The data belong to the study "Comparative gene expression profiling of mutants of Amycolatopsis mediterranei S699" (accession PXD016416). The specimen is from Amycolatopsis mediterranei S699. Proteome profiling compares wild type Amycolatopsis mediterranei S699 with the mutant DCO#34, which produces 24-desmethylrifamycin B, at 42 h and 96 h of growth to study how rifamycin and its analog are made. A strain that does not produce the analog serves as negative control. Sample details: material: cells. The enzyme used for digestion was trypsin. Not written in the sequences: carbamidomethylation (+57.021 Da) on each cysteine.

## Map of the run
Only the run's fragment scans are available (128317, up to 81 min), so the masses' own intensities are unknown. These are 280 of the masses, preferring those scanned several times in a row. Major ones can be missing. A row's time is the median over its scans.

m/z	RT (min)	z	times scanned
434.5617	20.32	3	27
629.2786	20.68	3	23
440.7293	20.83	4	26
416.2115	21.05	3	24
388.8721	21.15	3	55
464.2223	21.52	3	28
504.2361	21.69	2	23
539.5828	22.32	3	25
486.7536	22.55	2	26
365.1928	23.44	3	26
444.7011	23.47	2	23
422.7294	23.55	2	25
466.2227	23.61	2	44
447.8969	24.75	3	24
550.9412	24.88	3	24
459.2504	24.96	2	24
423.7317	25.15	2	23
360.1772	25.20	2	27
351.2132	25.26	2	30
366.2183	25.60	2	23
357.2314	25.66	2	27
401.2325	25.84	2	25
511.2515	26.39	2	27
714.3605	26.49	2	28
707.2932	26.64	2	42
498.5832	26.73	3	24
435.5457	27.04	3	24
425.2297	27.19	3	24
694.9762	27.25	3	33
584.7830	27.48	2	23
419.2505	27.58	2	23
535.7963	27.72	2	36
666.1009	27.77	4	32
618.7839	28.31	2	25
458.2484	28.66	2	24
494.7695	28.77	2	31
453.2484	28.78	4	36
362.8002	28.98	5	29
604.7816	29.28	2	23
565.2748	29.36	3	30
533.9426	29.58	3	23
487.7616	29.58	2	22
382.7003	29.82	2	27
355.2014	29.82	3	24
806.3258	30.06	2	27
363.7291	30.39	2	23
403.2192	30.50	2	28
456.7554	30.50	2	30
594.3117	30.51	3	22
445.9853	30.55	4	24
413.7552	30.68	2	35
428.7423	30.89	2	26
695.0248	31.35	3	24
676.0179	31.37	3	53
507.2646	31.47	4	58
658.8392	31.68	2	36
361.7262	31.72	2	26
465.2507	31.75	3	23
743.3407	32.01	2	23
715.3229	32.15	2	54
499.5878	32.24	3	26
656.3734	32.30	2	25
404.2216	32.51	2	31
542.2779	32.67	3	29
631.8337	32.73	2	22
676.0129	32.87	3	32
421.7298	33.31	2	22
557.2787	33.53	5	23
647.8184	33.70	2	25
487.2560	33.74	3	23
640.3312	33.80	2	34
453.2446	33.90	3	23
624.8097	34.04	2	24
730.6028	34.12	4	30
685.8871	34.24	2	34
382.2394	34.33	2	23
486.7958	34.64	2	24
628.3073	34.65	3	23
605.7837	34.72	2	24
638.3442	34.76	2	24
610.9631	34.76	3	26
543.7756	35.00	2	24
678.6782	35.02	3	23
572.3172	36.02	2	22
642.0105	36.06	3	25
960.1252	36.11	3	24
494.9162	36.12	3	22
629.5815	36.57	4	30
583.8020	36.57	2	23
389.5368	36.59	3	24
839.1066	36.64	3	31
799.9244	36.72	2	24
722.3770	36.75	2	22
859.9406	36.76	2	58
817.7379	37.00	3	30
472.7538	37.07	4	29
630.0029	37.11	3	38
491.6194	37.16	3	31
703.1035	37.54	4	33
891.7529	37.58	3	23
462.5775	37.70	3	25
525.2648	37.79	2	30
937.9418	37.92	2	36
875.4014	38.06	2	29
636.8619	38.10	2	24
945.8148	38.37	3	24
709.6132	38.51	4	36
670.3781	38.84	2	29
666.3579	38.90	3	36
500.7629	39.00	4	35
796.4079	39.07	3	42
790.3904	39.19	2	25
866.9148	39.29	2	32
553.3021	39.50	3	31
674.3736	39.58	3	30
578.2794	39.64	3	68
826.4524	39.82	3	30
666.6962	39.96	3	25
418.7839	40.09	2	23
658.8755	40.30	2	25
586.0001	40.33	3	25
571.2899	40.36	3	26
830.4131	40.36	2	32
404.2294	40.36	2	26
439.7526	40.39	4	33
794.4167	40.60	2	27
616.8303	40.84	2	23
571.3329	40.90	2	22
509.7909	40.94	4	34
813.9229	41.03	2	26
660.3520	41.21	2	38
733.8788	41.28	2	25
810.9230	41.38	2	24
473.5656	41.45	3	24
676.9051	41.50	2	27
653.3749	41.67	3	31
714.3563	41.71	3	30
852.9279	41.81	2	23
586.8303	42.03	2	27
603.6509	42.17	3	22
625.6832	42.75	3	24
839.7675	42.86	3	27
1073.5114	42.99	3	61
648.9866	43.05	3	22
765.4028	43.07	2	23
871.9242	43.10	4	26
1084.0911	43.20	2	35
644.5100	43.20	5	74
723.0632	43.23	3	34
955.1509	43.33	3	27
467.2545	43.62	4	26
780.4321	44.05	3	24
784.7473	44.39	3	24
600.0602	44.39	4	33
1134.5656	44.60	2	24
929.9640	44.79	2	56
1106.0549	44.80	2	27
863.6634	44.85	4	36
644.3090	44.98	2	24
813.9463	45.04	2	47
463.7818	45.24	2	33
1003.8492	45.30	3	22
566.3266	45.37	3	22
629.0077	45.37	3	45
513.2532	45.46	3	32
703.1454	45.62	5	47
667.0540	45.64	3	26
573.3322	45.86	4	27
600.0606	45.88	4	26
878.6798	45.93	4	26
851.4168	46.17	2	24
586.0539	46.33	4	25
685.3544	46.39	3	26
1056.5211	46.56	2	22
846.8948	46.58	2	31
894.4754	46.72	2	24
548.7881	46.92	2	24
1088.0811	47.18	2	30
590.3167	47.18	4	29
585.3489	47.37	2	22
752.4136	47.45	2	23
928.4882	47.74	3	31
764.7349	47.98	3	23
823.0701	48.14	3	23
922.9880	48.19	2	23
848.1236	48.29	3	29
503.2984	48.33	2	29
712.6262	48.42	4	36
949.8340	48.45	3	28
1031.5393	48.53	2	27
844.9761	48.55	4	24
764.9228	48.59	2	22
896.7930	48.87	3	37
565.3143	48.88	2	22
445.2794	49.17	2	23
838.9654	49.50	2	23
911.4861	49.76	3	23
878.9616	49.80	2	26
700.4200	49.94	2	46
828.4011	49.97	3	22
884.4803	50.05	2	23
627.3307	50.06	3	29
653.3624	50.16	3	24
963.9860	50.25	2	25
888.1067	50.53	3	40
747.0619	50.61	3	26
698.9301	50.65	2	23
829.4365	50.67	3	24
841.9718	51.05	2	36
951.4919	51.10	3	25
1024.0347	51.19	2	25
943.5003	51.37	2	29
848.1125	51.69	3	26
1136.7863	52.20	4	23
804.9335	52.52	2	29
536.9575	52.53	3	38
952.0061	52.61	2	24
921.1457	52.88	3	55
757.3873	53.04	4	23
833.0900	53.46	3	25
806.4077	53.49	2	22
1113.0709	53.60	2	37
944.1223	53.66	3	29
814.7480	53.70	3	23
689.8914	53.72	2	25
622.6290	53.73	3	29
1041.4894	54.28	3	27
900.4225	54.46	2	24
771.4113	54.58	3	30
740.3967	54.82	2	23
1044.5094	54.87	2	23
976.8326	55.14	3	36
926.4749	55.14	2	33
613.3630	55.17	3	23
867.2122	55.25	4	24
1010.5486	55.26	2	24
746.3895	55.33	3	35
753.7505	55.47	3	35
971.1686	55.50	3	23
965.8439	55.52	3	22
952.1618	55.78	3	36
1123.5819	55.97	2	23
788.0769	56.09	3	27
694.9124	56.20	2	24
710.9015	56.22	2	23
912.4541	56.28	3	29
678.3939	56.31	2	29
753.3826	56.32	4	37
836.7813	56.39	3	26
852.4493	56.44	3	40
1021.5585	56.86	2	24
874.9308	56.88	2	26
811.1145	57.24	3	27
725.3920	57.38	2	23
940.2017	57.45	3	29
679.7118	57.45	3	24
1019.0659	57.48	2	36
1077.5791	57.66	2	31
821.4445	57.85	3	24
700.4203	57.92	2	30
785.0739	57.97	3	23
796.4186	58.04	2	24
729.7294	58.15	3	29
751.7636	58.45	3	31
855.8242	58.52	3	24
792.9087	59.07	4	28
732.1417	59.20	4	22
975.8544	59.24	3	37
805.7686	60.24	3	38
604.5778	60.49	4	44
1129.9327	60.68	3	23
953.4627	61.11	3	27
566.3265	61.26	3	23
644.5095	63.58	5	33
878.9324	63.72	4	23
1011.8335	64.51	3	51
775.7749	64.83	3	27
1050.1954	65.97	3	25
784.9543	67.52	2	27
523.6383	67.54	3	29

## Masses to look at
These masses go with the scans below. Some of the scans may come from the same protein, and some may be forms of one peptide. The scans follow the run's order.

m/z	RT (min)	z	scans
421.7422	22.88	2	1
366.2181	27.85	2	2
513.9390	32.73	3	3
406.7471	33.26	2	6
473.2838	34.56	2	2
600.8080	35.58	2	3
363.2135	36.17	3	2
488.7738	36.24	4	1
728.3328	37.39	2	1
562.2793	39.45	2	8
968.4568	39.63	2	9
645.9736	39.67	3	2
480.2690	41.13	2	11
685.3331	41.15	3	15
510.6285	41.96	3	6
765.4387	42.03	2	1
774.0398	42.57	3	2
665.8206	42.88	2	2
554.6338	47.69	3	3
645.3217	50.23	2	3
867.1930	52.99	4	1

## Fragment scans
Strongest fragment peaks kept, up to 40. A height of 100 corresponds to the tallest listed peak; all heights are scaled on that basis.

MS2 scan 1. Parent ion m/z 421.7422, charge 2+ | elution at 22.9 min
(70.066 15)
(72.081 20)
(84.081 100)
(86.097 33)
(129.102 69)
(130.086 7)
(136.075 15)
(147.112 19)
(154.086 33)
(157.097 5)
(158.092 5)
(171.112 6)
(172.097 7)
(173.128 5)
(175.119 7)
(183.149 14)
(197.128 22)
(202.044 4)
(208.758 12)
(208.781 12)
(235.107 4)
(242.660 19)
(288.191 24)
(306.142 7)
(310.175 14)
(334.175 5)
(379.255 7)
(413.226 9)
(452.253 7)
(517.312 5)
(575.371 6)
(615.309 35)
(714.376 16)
Ion assignments:
mz,ion
147.112,y1 +K
310.175,y2 +Y
452.253,y4 +AA
615.309,y5 +Y
714.376,y6 +V
129.102,y1-H2O
130.086,y1-NH3
413.226,precursor-NH3²⁺
306.142,internal YAA
334.175,internal VYA
72.081,imm. V
84.081,imm. K-NH3
136.075,imm. Y
Candidate peptides: {"KVYAAYK": 0.99}

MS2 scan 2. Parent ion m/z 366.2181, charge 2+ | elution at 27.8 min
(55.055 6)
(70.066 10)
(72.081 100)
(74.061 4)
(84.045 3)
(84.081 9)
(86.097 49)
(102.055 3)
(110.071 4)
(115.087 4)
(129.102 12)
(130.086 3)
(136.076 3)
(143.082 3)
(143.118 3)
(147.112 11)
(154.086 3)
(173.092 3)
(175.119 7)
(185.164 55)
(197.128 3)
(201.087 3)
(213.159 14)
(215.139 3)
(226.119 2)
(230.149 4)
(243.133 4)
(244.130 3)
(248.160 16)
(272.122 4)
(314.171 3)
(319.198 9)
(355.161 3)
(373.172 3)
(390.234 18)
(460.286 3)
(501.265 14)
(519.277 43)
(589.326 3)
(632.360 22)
Ion assignments:
mz,ion
147.112,y1 +K
248.160,y2 +T
319.198,y3 +A
390.234,y4 +A
519.277,y5 +E
632.360,y6 +L
213.159,b2 +VL
129.102,y1-H2O
130.086,y1-NH3
230.149,y2-H2O
501.265,y5-H2O
185.164,a2
115.087,internal AA-CO
143.082,internal AA
173.092,internal AT
201.087,internal EA
215.139,internal LE-CO
226.119,internal AAT-H2O
243.133,internal LE
244.130,internal AAT
272.122,internal EAA
314.171,internal LEA
373.172,internal EAAT
72.081,imm. V
74.061,imm. T
84.045,imm. E-H2O
84.081,imm. K-NH3
86.097,imm. L/I
102.055,imm. E
Candidate peptides: {"VLEAATK": 0.99}

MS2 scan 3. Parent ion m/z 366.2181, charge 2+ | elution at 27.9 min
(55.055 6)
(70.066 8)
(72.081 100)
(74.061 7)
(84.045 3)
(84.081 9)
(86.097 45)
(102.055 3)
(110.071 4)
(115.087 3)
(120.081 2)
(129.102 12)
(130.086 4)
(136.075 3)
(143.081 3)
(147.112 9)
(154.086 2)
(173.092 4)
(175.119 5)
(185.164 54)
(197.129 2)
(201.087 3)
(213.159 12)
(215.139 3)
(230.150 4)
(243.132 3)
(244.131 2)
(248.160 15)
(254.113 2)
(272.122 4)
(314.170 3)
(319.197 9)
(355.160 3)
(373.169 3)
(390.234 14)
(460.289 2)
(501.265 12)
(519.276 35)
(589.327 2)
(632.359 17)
Same precursor as scan 2 and at about the same time. Recurring here: that scan's b2, y1, y2, y3, y4, y5 and y6.
Ion assignments:
mz,ion
147.112,y1 +K
248.160,y2 +T
319.197,y3 +A
390.234,y4 +A
519.276,y5 +E
632.359,y6 +L
213.159,b2 +VL
129.102,y1-H2O
130.086,y1-NH3
230.150,y2-H2O
501.265,y5-H2O
185.164,a2
115.087,internal AA-CO
143.081,internal AA
173.092,internal AT
201.087,internal EA
215.139,internal LE-CO
243.132,internal LE
244.131,internal AAT
254.113,internal EAA-H2O
272.122,internal EAA
314.170,internal LEA
373.169,internal EAAT
72.081,imm. V
74.061,imm. T
84.045,imm. E-H2O
84.081,imm. K-NH3
86.097,imm. L/I
102.055,imm. E
Candidate peptides: {"VLEAATK": 0.99}

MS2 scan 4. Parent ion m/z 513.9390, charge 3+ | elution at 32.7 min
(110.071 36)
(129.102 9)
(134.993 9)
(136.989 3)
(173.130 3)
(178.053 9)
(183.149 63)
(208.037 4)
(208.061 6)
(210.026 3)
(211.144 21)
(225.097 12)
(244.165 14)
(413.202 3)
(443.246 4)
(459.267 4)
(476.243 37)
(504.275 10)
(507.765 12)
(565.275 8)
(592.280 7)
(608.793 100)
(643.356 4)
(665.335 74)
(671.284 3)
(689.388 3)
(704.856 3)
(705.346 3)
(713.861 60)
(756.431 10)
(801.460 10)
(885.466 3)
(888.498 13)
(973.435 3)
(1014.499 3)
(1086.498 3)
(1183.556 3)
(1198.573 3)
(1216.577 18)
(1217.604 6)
Ion assignments:
mz,ion
244.165,y2 +PK
643.356,y5 +ERN
756.431,y6 +L
885.466,y7 +E
443.246,y7²⁺
507.765,y8²⁺ +E
565.275,y9²⁺ +D
1216.577,y10 +S
608.793,y10²⁺
665.335,y11²⁺ +I
713.861,y12²⁺ +P
476.243,y12³⁺
211.144,b2 +IP
129.102,y1-H2O
1198.573,y10-H2O
704.856,y12-H2O²⁺
705.346,y12-NH3²⁺
183.149,a2
413.202,internal PISD
671.284,internal PISDEE
Candidate peptides: {"IPISDEELERNPK": 0.99}

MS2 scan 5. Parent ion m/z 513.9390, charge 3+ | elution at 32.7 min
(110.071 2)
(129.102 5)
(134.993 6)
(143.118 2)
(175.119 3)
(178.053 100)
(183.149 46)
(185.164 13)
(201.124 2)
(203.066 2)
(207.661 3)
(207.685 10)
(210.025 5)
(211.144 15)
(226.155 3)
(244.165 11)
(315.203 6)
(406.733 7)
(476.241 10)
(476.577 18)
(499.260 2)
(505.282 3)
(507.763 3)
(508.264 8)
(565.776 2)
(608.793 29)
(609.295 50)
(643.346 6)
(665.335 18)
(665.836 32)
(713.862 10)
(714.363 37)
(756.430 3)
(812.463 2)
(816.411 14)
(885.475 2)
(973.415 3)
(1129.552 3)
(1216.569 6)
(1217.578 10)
The same precursor as scan 4 and at about the same time. The peaks in common include scan 4's y6, y7, y8²⁺, y10, y10²⁺, y11²⁺, y12²⁺ and y12³⁺.
Ion assignments:
mz,ion
244.165,y2 +PK
643.346,y5 +ERN
756.430,y6 +L
885.475,y7 +E
507.763,y8²⁺ +E
1129.552,y9 +D
1216.569,y10 +S
608.793,y10²⁺
665.335,y11²⁺ +I
713.862,y12²⁺ +P
476.241,y12³⁺
211.144,b2 +IP
129.102,y1-H2O
226.155,y2-H2O
183.149,a2
508.264,precursor-NH3³⁺
Candidate peptides: {"IPISDEELERNPK": 0.99}

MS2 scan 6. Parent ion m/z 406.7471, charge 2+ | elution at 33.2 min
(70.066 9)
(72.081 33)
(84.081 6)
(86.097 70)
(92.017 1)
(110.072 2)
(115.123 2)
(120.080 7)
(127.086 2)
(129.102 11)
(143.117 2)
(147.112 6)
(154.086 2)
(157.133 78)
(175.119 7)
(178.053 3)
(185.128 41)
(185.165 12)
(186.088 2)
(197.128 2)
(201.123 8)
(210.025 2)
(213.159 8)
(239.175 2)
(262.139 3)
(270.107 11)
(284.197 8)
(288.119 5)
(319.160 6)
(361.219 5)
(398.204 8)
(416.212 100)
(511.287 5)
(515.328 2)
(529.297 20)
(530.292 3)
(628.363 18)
Ion assignments:
mz,ion
147.112,y1 +K
262.139,y2 +D
319.160,y3 +G
416.212,y4 +P
529.297,y5 +L
628.363,y6 +V
185.128,b2 +AL
284.197,b3 +V
129.102,y1-H2O
398.204,y4-H2O
511.287,y5-H2O
157.133,a2
185.165,internal LV-CO
213.159,internal LV
270.107,internal PGD
70.066,imm. P
72.081,imm. V
84.081,imm. K-NH3
86.097,imm. L/I
Candidate peptides: {"ALVLPGDK": 0.99}

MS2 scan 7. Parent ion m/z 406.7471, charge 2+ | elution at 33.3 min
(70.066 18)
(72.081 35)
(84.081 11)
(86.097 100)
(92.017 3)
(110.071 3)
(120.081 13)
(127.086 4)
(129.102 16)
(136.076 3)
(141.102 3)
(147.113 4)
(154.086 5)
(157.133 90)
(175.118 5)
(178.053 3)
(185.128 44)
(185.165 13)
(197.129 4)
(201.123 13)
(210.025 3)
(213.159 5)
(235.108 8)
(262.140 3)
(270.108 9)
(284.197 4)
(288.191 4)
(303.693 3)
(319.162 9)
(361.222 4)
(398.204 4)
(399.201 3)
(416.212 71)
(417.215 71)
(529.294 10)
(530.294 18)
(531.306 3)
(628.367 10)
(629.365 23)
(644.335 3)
Same precursor as scan 6 and at about the same time. The peaks in common include that scan's b2, b3, y1, y2, y3, y4, y5 and y6.
Ion assignments:
mz,ion
147.113,y1 +K
262.140,y2 +D
319.162,y3 +G
416.212,y4 +P
529.294,y5 +L
628.367,y6 +V
185.128,b2 +AL
284.197,b3 +V
129.102,y1-H2O
398.204,y4-H2O
157.133,a2
185.165,internal LV-CO
213.159,internal LV
270.108,internal PGD
70.066,imm. P
72.081,imm. V
84.081,imm. K-NH3
86.097,imm. L/I
Candidate peptides: {"ALVLPGDK": 0.99}

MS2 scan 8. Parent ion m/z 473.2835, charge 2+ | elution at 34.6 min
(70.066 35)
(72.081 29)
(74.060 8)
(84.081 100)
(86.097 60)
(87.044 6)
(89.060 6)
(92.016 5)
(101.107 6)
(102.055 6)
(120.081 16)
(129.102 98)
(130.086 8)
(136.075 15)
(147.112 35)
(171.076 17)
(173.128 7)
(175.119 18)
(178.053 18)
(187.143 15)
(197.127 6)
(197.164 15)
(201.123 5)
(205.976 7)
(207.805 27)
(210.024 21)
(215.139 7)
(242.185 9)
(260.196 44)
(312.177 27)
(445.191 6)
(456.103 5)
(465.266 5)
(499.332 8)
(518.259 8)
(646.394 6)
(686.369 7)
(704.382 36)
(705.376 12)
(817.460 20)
Ion assignments:
mz,ion
147.112,y1 +K
260.196,y2 +L
704.382,y6
817.460,y7 +L
242.185,b2 +KL
686.369,b6
129.102,y1-H2O
130.086,y1-NH3
101.107,a1
445.191,internal TLDD
74.060,imm. T
84.081,imm. K-NH3
86.097,imm. L/I
Candidate peptides: {"KLTLDDLK": 0.98}

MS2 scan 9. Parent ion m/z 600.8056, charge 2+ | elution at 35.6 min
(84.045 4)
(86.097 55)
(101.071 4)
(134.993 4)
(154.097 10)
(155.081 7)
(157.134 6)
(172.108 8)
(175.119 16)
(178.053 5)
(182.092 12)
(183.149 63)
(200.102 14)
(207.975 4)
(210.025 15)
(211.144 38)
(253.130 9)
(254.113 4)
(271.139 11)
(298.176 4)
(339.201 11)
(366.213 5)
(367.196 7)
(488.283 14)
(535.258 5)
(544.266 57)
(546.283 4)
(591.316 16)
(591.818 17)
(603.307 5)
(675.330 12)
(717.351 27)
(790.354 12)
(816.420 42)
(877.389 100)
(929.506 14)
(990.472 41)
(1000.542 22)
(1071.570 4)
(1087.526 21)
Relative to scan 4, the neutral mass is about 339.20 Da lighter. Shared peaks include that scan's b2. Shifted by that mass, divided by the ion's charge: that scan's y10 to 877.389 (y7 here), y12²⁺ to 544.266 (y9²⁺ here).
Ion assignments:
mz,ion
175.119,y1 +R
546.283,y4 +ELE
675.330,y5 +E
790.354,y6 +D
877.389,y7 +S
990.472,y8 +I
1087.526,y9 +P
544.266,y9²⁺
211.144,b2 +IP
535.258,y9-H2O²⁺
183.149,a2
298.176,internal PIS
84.045,imm. E-H2O
86.097,imm. L/I
Candidate peptides: {"IPISDEELER": 0.90}
Likely co-fragmented peptide: QAAIVNDLAER, charge 2, m/z 600.32; its peaks: b2 200.102, b3 271.139, y4 488.283, y5 603.307, y6 717.351, y7 816.420, y8 929.506, y9 1000.542, y10 1071.570

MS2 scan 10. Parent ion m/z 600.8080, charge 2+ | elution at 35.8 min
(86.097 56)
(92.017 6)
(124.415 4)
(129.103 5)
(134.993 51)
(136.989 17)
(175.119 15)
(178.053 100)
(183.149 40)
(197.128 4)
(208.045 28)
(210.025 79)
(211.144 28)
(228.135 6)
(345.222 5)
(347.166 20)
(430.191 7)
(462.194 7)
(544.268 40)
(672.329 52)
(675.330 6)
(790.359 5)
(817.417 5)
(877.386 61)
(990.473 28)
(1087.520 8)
Same precursor as scan 9 and at about the same time. The peaks in common include scan 9's b2, y1, y5, y6, y7, y8, y9 and y9²⁺.
Ion assignments:
mz,ion
175.119,y1 +R
675.330,y5
790.359,y6 +D
877.386,y7 +S
990.473,y8 +I
1087.520,y9 +P
544.268,y9²⁺
211.144,b2 +IP
430.191,y7-H2O²⁺
183.149,a2
86.097,imm. L/I
Candidate peptides: {"IPISDEELER": 0.99}

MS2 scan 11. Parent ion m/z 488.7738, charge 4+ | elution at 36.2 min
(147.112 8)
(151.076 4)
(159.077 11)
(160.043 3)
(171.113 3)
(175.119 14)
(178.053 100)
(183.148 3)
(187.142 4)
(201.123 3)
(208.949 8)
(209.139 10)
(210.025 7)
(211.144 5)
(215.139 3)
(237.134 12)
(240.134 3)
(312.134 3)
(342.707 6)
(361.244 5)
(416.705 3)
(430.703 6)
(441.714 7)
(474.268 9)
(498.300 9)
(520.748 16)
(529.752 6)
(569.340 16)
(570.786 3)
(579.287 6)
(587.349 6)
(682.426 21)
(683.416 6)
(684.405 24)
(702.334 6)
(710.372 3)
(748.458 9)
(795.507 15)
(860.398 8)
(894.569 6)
Ion assignments:
mz,ion
147.112,y1 +K
361.244,y3 +TI
498.300,y4 +H
569.340,y5 +A
682.426,y6 +L
795.507,y7 +I
894.569,y8 +V
159.077,b2 +SA
860.398,b8
430.703,b8²⁺
529.752,b10²⁺ +PT
579.287,b11²⁺ +V
520.748,b10-H2O²⁺
Candidate peptides: {"SALEHHGQPTVILAHTIK": 0.99}

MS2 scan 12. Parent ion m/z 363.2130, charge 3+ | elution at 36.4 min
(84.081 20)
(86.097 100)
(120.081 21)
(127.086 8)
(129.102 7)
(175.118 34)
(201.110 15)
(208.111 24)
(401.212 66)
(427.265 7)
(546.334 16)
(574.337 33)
Ion assignments:
mz,ion
175.118,y1 +R
401.212,y3 +PE
201.110,y3²⁺
427.265,b5
574.337,b6 +F
546.334,a6
84.081,imm. K-NH3
86.097,imm. L/I
120.081,imm. F
Candidate peptides: {"KALGGFLPER": 0.90}

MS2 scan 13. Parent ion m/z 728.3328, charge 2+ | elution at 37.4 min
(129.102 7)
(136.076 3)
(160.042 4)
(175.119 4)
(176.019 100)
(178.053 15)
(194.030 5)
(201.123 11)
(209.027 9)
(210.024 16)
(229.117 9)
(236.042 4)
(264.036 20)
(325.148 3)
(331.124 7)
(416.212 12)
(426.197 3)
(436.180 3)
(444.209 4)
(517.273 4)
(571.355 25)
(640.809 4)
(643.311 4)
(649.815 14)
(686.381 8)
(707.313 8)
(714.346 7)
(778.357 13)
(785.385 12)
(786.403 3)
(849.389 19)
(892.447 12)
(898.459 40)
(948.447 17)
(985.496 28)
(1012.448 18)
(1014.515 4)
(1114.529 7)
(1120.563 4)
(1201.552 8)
Ion assignments:
mz,ion
175.119,y1 +R
707.313,y6
778.357,y7 +A
849.389,y8 +A
1012.448,y9 +Y
331.124,b4
444.209,b5 +L
643.311,y6-CH4SO
785.385,y8-CH4SO
948.447,y9-CH4SO
426.197,b5-H2O
416.212,a5
136.076,imm. Y
Candidate peptides: {"TGDGLYAAADQM[+15.9949]AR": 0.90}
Likely co-fragmented peptide: TGPSESPDDPVLSR, charge 2, m/z 728.85; its peaks: y5 571.355, y6 686.381, y8 898.459, y9 985.496, y10 1114.529

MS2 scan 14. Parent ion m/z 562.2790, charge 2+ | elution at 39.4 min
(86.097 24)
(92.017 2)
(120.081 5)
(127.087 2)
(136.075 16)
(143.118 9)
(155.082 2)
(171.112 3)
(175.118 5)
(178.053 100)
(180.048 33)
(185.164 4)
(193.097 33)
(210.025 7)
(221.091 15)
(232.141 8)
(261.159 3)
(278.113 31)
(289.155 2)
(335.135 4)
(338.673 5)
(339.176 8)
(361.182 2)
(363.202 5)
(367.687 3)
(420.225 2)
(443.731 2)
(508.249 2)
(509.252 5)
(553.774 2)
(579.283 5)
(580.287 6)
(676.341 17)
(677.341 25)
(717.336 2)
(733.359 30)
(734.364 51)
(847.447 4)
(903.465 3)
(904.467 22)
Ion assignments:
mz,ion
175.118,y1 +R
232.141,y2 +G
361.182,y3 +E
508.249,y4 +F
579.283,y5 +A
676.341,y6 +P
338.673,y6²⁺
733.359,y7 +G
903.465,y9 +GL
221.091,b2 +GY
278.113,b3 +G
193.097,a2
127.087,internal GP-CO
143.118,internal GL-CO
155.082,internal GP
171.112,internal GL
86.097,imm. L/I
120.081,imm. F
136.075,imm. Y
Candidate peptides: {"GYGLGPAFEGR": 0.99}

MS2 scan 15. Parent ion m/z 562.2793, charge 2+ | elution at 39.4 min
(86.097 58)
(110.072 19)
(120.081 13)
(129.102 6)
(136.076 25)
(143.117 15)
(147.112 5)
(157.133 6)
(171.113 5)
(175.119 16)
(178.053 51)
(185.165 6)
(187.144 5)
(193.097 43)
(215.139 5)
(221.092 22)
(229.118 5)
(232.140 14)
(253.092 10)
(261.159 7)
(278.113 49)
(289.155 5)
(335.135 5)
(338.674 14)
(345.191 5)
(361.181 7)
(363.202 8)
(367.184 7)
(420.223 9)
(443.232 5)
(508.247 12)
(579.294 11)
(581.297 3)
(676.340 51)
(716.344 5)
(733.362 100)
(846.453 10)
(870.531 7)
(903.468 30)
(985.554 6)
The same precursor as scan 14 and at about the same time. Recurring here: that scan's y2, y3, y4, y5, y6, y6²⁺, y7 and y9.
Ion assignments:
mz,ion
175.119,y1 +R
232.140,y2 +G
361.181,y3 +E
508.247,y4 +F
579.294,y5 +A
676.340,y6 +P
338.674,y6²⁺
733.362,y7 +G
367.184,y7²⁺
846.453,y8 +L
903.468,y9 +G
221.092,b2 +GY
278.113,b3 +G
443.232,y9-H2O²⁺
193.097,a2
143.117,internal GL-CO
171.113,internal GL
86.097,imm. L/I
120.081,imm. F
136.076,imm. Y
Candidate peptides: {"GYGLGPAFEGR": 0.99}

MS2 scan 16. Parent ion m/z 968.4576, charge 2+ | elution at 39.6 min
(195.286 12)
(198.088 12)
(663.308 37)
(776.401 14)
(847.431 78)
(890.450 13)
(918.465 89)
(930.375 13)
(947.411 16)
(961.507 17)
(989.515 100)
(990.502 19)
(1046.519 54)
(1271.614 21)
Ion assignments:
mz,ion
947.411,y10
663.308,b5
776.401,b6 +I
847.431,b7 +A
918.465,b8 +A
989.515,b9 +A
1046.519,b10 +G
1271.614,b12 +PQ
930.375,y10-NH3
961.507,a9
Candidate peptides: {"YRLDDIAAAGPQTSESGNA": 0.90}

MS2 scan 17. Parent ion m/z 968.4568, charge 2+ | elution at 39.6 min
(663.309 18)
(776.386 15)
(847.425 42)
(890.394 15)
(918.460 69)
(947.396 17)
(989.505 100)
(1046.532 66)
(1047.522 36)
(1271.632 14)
Same precursor as scan 16 and at about the same time. Shared peaks include scan 16's b5, b6, b7, b8, b9, b10, b12 and y10.
Ion assignments:
mz,ion
890.394,y9
947.396,y10 +G
663.309,b5
776.386,b6 +I
847.425,b7 +A
918.460,b8 +A
989.505,b9 +A
1046.532,b10 +G
1271.632,b12 +PQ
Candidate peptides: {"YRLDDIAAAGPQTSESGNA": 0.90}

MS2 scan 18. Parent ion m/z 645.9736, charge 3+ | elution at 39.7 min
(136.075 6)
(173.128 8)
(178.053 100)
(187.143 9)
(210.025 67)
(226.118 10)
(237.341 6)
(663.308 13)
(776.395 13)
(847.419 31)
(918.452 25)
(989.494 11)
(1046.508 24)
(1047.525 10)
Same neutral mass as scan 17, at another charge and at about the same time. Shared peaks include scan 17's b5, b6, b7, b8 and b9.
Ion assignments:
mz,ion
663.308,b5
776.395,b6 +I
847.419,b7 +A
918.452,b8 +A
989.494,b9 +A
1046.508,b10 +G
136.075,imm. Y
Candidate peptides: {"YRLDDIAAAGPQTSESGNA": 0.90}

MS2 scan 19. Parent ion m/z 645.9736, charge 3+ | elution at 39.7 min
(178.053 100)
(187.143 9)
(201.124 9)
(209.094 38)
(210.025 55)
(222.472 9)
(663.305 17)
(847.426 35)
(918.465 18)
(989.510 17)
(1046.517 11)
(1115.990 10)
Same precursor as scan 18 and at about the same time. Shared peaks include scan 18's b5, b7, b8, b9 and b10.
Ion assignments:
mz,ion
663.305,b5
847.426,b7 +IA
918.465,b8 +A
989.510,b9 +A
1046.517,b10 +G
Candidate peptides: {"YRLDDIAAAGPQTSESGNA": 0.90}

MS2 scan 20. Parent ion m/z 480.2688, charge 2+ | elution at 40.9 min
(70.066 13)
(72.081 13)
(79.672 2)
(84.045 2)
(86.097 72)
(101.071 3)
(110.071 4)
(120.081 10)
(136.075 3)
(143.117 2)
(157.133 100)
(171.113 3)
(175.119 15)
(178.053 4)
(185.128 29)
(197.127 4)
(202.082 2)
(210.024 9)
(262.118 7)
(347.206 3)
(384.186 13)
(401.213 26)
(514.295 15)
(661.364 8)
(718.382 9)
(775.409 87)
Ion assignments:
mz,ion
175.119,y1 +R
401.213,y3 +PE
514.295,y4 +L
661.364,y5 +F
718.382,y6 +G
775.409,y7 +G
185.128,b2 +AL
384.186,y3-NH3
157.133,a2
143.117,internal LG-CO
171.113,internal LG
262.118,internal GGF
70.066,imm. P
84.045,imm. E-H2O
86.097,imm. L/I
120.081,imm. F
Candidate peptides: {"ALGGFLPER": 0.99}

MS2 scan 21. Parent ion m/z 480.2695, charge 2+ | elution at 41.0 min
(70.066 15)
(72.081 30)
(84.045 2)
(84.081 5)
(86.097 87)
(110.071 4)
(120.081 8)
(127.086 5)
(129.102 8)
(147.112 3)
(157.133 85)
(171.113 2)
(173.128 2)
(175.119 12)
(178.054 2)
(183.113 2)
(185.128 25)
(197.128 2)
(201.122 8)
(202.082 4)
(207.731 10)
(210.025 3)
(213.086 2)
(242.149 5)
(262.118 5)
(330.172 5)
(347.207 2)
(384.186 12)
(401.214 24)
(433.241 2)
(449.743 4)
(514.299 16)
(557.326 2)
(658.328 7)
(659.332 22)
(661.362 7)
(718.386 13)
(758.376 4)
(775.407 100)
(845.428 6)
The same precursor as scan 20 and at about the same time. Recurring here: that scan's b2, y1, y3, y4, y5, y6 and y7.
Ion assignments:
mz,ion
175.119,y1 +R
401.214,y3 +PE
514.299,y4 +L
661.362,y5 +F
718.386,y6 +G
775.407,y7 +G
185.128,b2 +AL
242.149,b3 +G
384.186,y3-NH3
758.376,y7-NH3
157.133,a2
171.113,internal LG
262.118,internal GGF
70.066,imm. P
84.045,imm. E-H2O
86.097,imm. L/I
120.081,imm. F
Candidate peptides: {"ALGGFLPER": 0.99}

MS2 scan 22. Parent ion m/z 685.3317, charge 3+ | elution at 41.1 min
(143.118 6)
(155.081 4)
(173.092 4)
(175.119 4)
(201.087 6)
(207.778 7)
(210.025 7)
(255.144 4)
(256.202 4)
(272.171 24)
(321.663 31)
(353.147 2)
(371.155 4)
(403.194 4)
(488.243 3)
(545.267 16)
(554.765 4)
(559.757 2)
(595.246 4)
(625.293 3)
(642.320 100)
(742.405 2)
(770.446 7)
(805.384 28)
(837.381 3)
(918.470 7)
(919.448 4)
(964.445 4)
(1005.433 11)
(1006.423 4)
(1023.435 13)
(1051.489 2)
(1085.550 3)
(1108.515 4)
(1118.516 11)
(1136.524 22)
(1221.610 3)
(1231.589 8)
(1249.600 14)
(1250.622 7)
Ion assignments:
mz,ion
175.119,y1 +R
272.171,y2 +P
488.243,y4 +SE
545.267,y5 +G
642.320,y6 +P
321.663,y6²⁺
805.384,y7 +Y
403.194,y7²⁺
918.470,y8 +L
201.087,b2 +EA
1023.435,b9
1136.524,b10 +L
1249.600,b11 +L
255.144,y2-NH3
625.293,y6-NH3
1005.433,b9-H2O
1118.516,b10-H2O
559.757,b10-H2O²⁺
1231.589,b11-H2O
173.092,a2
1221.610,a11
155.081,internal PG
371.155,internal PGSE
Candidate peptides: {"EAVEIDHDNLLYPGSEPR": 0.99}

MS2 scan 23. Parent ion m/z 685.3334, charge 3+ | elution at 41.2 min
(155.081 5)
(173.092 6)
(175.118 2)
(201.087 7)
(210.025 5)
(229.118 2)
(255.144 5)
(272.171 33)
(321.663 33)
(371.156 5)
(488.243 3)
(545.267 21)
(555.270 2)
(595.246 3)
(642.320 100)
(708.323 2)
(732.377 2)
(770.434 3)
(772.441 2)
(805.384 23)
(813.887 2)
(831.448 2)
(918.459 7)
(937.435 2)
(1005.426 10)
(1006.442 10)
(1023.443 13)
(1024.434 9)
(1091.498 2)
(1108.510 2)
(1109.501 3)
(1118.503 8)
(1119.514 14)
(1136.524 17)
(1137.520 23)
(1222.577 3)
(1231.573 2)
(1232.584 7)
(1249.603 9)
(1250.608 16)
The same precursor as scan 22 and at about the same time. Shared peaks include scan 22's y1, y2, y4, y5, y6, y6²⁺, y7 and y8.
Ion assignments:
mz,ion
175.118,y1 +R
272.171,y2 +P
488.243,y4 +SE
545.267,y5 +G
642.320,y6 +P
321.663,y6²⁺
805.384,y7 +Y
918.459,y8 +L
201.087,b2 +EA
1023.443,b9
1136.524,b10 +L
1249.603,b11 +L
255.144,y2-NH3
1005.426,b9-H2O
1118.503,b10-H2O
1232.584,b11-NH3
173.092,a2
155.081,internal PG
229.118,internal VE
371.156,internal PGSE
1137.520,b10 isotope
Candidate peptides: {"EAVEIDHDNLLYPGSEPR": 0.99}

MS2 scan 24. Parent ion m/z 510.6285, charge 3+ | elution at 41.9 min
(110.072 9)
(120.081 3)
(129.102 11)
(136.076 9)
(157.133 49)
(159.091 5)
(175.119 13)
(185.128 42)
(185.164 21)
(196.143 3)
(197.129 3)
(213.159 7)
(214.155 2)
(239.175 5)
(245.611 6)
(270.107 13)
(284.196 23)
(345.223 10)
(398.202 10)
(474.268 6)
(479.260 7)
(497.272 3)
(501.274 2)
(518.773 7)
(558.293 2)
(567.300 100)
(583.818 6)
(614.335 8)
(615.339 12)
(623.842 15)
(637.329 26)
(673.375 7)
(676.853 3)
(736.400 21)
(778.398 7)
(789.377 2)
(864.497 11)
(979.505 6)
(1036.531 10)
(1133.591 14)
Compared with scan 6, the neutral mass is about 717.38 Da heavier. Shared peaks include that scan's b2 and b3. Shifted by that mass: that scan's y1 to 864.497 (y7 here), y3 to 1036.531 (y9 here), y4 to 1133.591 (y10 here).
Ion assignments:
mz,ion
175.119,y1 +R
345.223,y3 +GI
474.268,y4 +E
637.329,y5 +Y
736.400,y6 +V
864.497,y7 +K
1036.531,y9 +GD
518.773,y9²⁺
1133.591,y10 +P
567.300,y10²⁺
623.842,y11²⁺ +L
673.375,y12²⁺ +V
185.128,b2 +AL
284.196,b3 +V
558.293,y10-H2O²⁺
157.133,a2
185.164,internal LV-CO
213.159,internal LV
270.107,internal PGD
398.202,internal PGDK
497.272,internal PGDKV
136.076,imm. Y
Candidate peptides: {"ALVLPGDKVYEGIR": 0.99}

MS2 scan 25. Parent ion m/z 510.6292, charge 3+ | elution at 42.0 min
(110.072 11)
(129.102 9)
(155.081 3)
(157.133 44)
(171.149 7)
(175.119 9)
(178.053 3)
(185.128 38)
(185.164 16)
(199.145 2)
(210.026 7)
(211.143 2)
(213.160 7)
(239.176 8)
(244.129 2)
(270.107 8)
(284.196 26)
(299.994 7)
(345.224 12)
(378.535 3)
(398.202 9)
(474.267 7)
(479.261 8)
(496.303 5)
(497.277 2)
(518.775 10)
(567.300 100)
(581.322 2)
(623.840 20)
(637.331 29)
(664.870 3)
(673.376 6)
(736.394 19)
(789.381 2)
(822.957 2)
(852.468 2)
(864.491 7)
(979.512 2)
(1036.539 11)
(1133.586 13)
Same precursor as scan 24 and at about the same time. Recurring here: that scan's y6, y7, y9, y9²⁺, y10, y10²⁺, y11²⁺ and y12²⁺.
Ion assignments:
mz,ion
175.119,y1 +R
345.224,y3 +GI
474.267,y4 +E
637.331,y5 +Y
736.394,y6 +V
864.491,y7 +K
979.512,y8 +D
1036.539,y9 +G
518.775,y9²⁺
1133.586,y10 +P
567.300,y10²⁺
623.840,y11²⁺ +L
673.376,y12²⁺ +V
185.128,b2 +AL
284.196,b3 +V
157.133,a2
155.081,internal PG
185.164,internal LV-CO
211.143,internal LP
213.160,internal LV
244.129,internal DK
270.107,internal PGD
398.202,internal PGDK
Candidate peptides: {"ALVLPGDKVYEGIR": 0.99}

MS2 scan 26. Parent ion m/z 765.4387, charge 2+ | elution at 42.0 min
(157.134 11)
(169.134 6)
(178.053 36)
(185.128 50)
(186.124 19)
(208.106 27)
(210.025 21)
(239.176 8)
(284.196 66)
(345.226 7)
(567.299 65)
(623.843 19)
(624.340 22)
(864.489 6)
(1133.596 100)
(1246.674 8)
The same neutral mass as scan 24, at another charge and at about the same time. The peaks in common include that scan's b2, b3, y3, y7, y10, y10²⁺ and y11²⁺.
Ion assignments:
mz,ion
345.226,y3 +GIR
864.489,y7
1133.596,y10 +PGD
567.299,y10²⁺
1246.674,y11 +L
623.843,y11²⁺
185.128,b2 +AL
284.196,b3 +V
157.134,a2
624.340,y11²⁺ isotope
Candidate peptides: {"ALVLPGDKVYEGIR": 0.90}

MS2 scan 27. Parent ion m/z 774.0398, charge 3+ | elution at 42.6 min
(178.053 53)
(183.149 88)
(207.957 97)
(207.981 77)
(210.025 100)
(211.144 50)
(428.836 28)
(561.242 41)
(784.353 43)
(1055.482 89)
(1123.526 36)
Ion assignments:
mz,ion
784.353,y6
1123.526,y9 +PEI
1055.482,y18²⁺
211.144,b2 +LP
183.149,a2
561.242,internal PYYH
Candidate peptides: {"LPPYYHPGANSPEIEYM[+15.9949]IGR": 0.60, "none of these": 0.40}

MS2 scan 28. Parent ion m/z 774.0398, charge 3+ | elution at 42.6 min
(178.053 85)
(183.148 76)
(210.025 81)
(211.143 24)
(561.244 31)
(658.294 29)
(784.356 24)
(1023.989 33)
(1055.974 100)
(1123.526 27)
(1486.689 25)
Ion assignments:
mz,ion
784.356,y6
1123.526,y9 +PEI
211.143,b2 +LP
183.148,a2
561.244,internal PYYH
658.294,internal PPYYH
Candidate peptides: {"LPPYYHPGANSPEIEYM[+15.9949]IGR": 0.60, "none of these": 0.40}

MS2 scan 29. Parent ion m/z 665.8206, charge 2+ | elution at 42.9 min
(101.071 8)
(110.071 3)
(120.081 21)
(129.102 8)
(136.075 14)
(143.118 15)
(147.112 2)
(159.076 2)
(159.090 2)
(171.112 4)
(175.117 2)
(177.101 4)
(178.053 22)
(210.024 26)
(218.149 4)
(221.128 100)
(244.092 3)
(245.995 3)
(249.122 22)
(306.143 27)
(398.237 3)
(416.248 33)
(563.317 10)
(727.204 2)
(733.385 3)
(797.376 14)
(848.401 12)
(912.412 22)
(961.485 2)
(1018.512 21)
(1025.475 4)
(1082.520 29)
Ion assignments:
mz,ion
147.112,y1 +K
218.149,y2 +A
416.248,y4 +PT
563.317,y5 +F
797.376,y7 +SM[+15.9949]
912.412,y8 +D
1082.520,y10 +GL
249.122,b2 +TF
306.143,b3 +G
129.102,y1-H2O
398.237,y4-H2O
733.385,y7-CH4SO
1018.512,y10-CH4SO
221.128,a2
143.118,internal GL-CO
171.112,internal GL
120.081,imm. F
Candidate peptides: {"TFGLDSM[+15.9949]FPTAK": 0.99}

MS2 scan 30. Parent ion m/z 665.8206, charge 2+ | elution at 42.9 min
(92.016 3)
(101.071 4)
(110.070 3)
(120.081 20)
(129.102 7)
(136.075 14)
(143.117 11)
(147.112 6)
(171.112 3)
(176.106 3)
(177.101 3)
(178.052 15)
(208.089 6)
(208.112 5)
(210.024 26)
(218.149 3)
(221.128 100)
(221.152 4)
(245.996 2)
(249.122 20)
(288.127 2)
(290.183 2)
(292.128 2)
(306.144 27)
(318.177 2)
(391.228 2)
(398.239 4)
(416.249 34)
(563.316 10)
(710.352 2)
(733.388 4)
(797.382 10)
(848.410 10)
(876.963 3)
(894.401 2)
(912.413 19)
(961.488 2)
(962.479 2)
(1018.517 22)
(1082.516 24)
The same precursor as scan 29 and at about the same time. Recurring here: scan 29's b3, y1, y2, y4, y5, y7, y8 and y10.
Ion assignments:
mz,ion
147.112,y1 +K
218.149,y2 +A
416.249,y4 +PT
563.316,y5 +F
710.352,y6 +M[+15.9949]
797.382,y7 +S
912.413,y8 +D
1082.516,y10 +GL
249.122,b2 +TF
306.144,b3 +G
129.102,y1-H2O
398.239,y4-H2O
733.388,y7-CH4SO
848.410,y8-CH4SO
894.401,y8-H2O
1018.517,y10-CH4SO
221.128,a2
143.117,internal GL-CO
171.112,internal GL
318.177,internal FGL
120.081,imm. F
Candidate peptides: {"TFGLDSM[+15.9949]FPTAK": 0.99}

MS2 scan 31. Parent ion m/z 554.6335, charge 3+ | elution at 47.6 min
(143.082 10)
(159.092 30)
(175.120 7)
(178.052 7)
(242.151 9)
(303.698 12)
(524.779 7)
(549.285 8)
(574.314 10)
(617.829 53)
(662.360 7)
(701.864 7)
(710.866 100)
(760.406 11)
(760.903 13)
Ion assignments:
mz,ion
175.120,y1 +R
524.779,y8²⁺
574.314,y9²⁺ +V
617.829,y10²⁺ +S
710.866,y11²⁺ +W
760.406,y12²⁺ +V
143.082,b2 +AA
242.151,b3 +V
701.864,y11-H2O²⁺
159.092,imm. W
760.903,y12²⁺ isotope
Candidate peptides: {"AAVWSVTSWTELRR": 0.90}

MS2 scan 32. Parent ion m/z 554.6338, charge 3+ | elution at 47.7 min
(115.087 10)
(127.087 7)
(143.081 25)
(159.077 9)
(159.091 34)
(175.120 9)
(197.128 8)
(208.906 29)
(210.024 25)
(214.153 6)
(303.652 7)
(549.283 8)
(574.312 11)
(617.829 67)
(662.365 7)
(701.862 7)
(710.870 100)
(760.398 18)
Same precursor as scan 31 and at about the same time. Recurring here: that scan's b2, y1, y9²⁺, y10²⁺, y11²⁺ and y12²⁺.
Ion assignments:
mz,ion
175.120,y1 +R
574.312,y9²⁺
617.829,y10²⁺ +S
710.870,y11²⁺ +W
760.398,y12²⁺ +V
143.081,b2 +AA
701.862,y11-H2O²⁺
115.087,a2
214.153,a3
159.091,imm. W
Candidate peptides: {"AAVWSVTSWTELRR": 0.90}

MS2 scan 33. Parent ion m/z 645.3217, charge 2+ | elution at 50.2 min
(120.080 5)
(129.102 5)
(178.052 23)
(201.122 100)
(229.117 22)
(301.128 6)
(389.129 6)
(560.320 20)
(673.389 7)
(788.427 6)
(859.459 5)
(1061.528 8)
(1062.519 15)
Ion assignments:
mz,ion
560.320,y4
788.427,y6 +DI
859.459,y7 +A
1061.528,y9 +SD
229.117,b2 +DL
129.102,y1-H2O
201.122,a2
301.128,internal WN
389.129,internal SDAD
Candidate peptides: {"DLSDADIWNLK": 0.90}

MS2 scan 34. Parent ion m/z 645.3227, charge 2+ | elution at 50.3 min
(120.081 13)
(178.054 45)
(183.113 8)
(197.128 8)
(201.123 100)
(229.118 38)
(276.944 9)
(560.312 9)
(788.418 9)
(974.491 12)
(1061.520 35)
The same precursor as scan 33 and at about the same time. Shared peaks include scan 33's b2, y4, y6 and y9.
Ion assignments:
mz,ion
560.312,y4
788.418,y6 +DI
974.491,y8 +DA
1061.520,y9 +S
229.118,b2 +DL
201.123,a2
Candidate peptides: {"DLSDADIWNLK": 0.90}

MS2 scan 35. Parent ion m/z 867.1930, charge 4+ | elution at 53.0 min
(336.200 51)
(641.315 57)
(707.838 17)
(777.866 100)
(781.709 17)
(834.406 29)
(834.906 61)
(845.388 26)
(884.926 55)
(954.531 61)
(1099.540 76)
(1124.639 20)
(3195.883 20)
Ion assignments:
mz,ion
336.200,y6²⁺
641.315,y12²⁺
777.866,y15²⁺ +GTD
834.406,y16²⁺ +L
884.926,y17²⁺ +T
1124.639,b10
Candidate peptides: {"AVPDLIRPYVPTDM[+15.9949]LTLGTDGFGFSDTRPAAR": 0.60, "none of these": 0.40}

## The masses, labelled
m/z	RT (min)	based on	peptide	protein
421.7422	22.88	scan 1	KVYAAYK	aceE
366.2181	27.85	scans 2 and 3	VLEAATK	aceE
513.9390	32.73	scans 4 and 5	IPISDEELERNPK	aceE
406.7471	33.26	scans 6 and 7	ALVLPGDK	aceE
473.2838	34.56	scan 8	KLTLDDLK	aceE
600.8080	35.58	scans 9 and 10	IPISDEELER	aceE
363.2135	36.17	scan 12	KALGGFLPER	aceE
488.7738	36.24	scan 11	SALEHHGQPTVILAHTIK	aceE
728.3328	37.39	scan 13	TGDGLYAAADQM[+15.9949]AR	aceE
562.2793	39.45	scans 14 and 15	GYGLGPAFEGR	aceE
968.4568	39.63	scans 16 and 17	YRLDDIAAAGPQTSESGNA	aceE
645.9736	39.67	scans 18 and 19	YRLDDIAAAGPQTSESGNA	aceE
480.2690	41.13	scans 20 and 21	ALGGFLPER	aceE
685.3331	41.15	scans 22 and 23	EAVEIDHDNLLYPGSEPR	aceE
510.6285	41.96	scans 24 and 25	ALVLPGDKVYEGIR	aceE
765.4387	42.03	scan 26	ALVLPGDKVYEGIR	aceE
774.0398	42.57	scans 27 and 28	LPPYYHPGANSPEIEYM[+15.9949]IGR (uncertain)	aceE, if the peptide is right
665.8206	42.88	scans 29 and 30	TFGLDSM[+15.9949]FPTAK	aceE
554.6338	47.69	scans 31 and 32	AAVWSVTSWTELRR	aceE
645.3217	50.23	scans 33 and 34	DLSDADIWNLK	aceE
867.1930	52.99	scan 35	AVPDLIRPYVPTDM[+15.9949]LTLGTDGFGFSDTRPAAR (uncertain)	aceE, if the peptide is right

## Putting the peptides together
- Scans 1, 2, 3, 4, 5, 6, 7, 8, 9, 10, 11, 12, 13, 14, 15, 16, 17, 18, 19, 20, 21, 22, 23, 24, 25, 26, 29, 30, 31, 32, 33 and 34: 17 peptides of Pyruvate dehydrogenase E1 component (aceE, A0A9R0NTZ8). These scans cover residues 376-386, 394-429, 437-444, 452-464, 486-495, 502-515, 556-567, 638-651, 791-822 and 906-931 of its 931 residues. Scans 27, 28 and 35 may belong here too.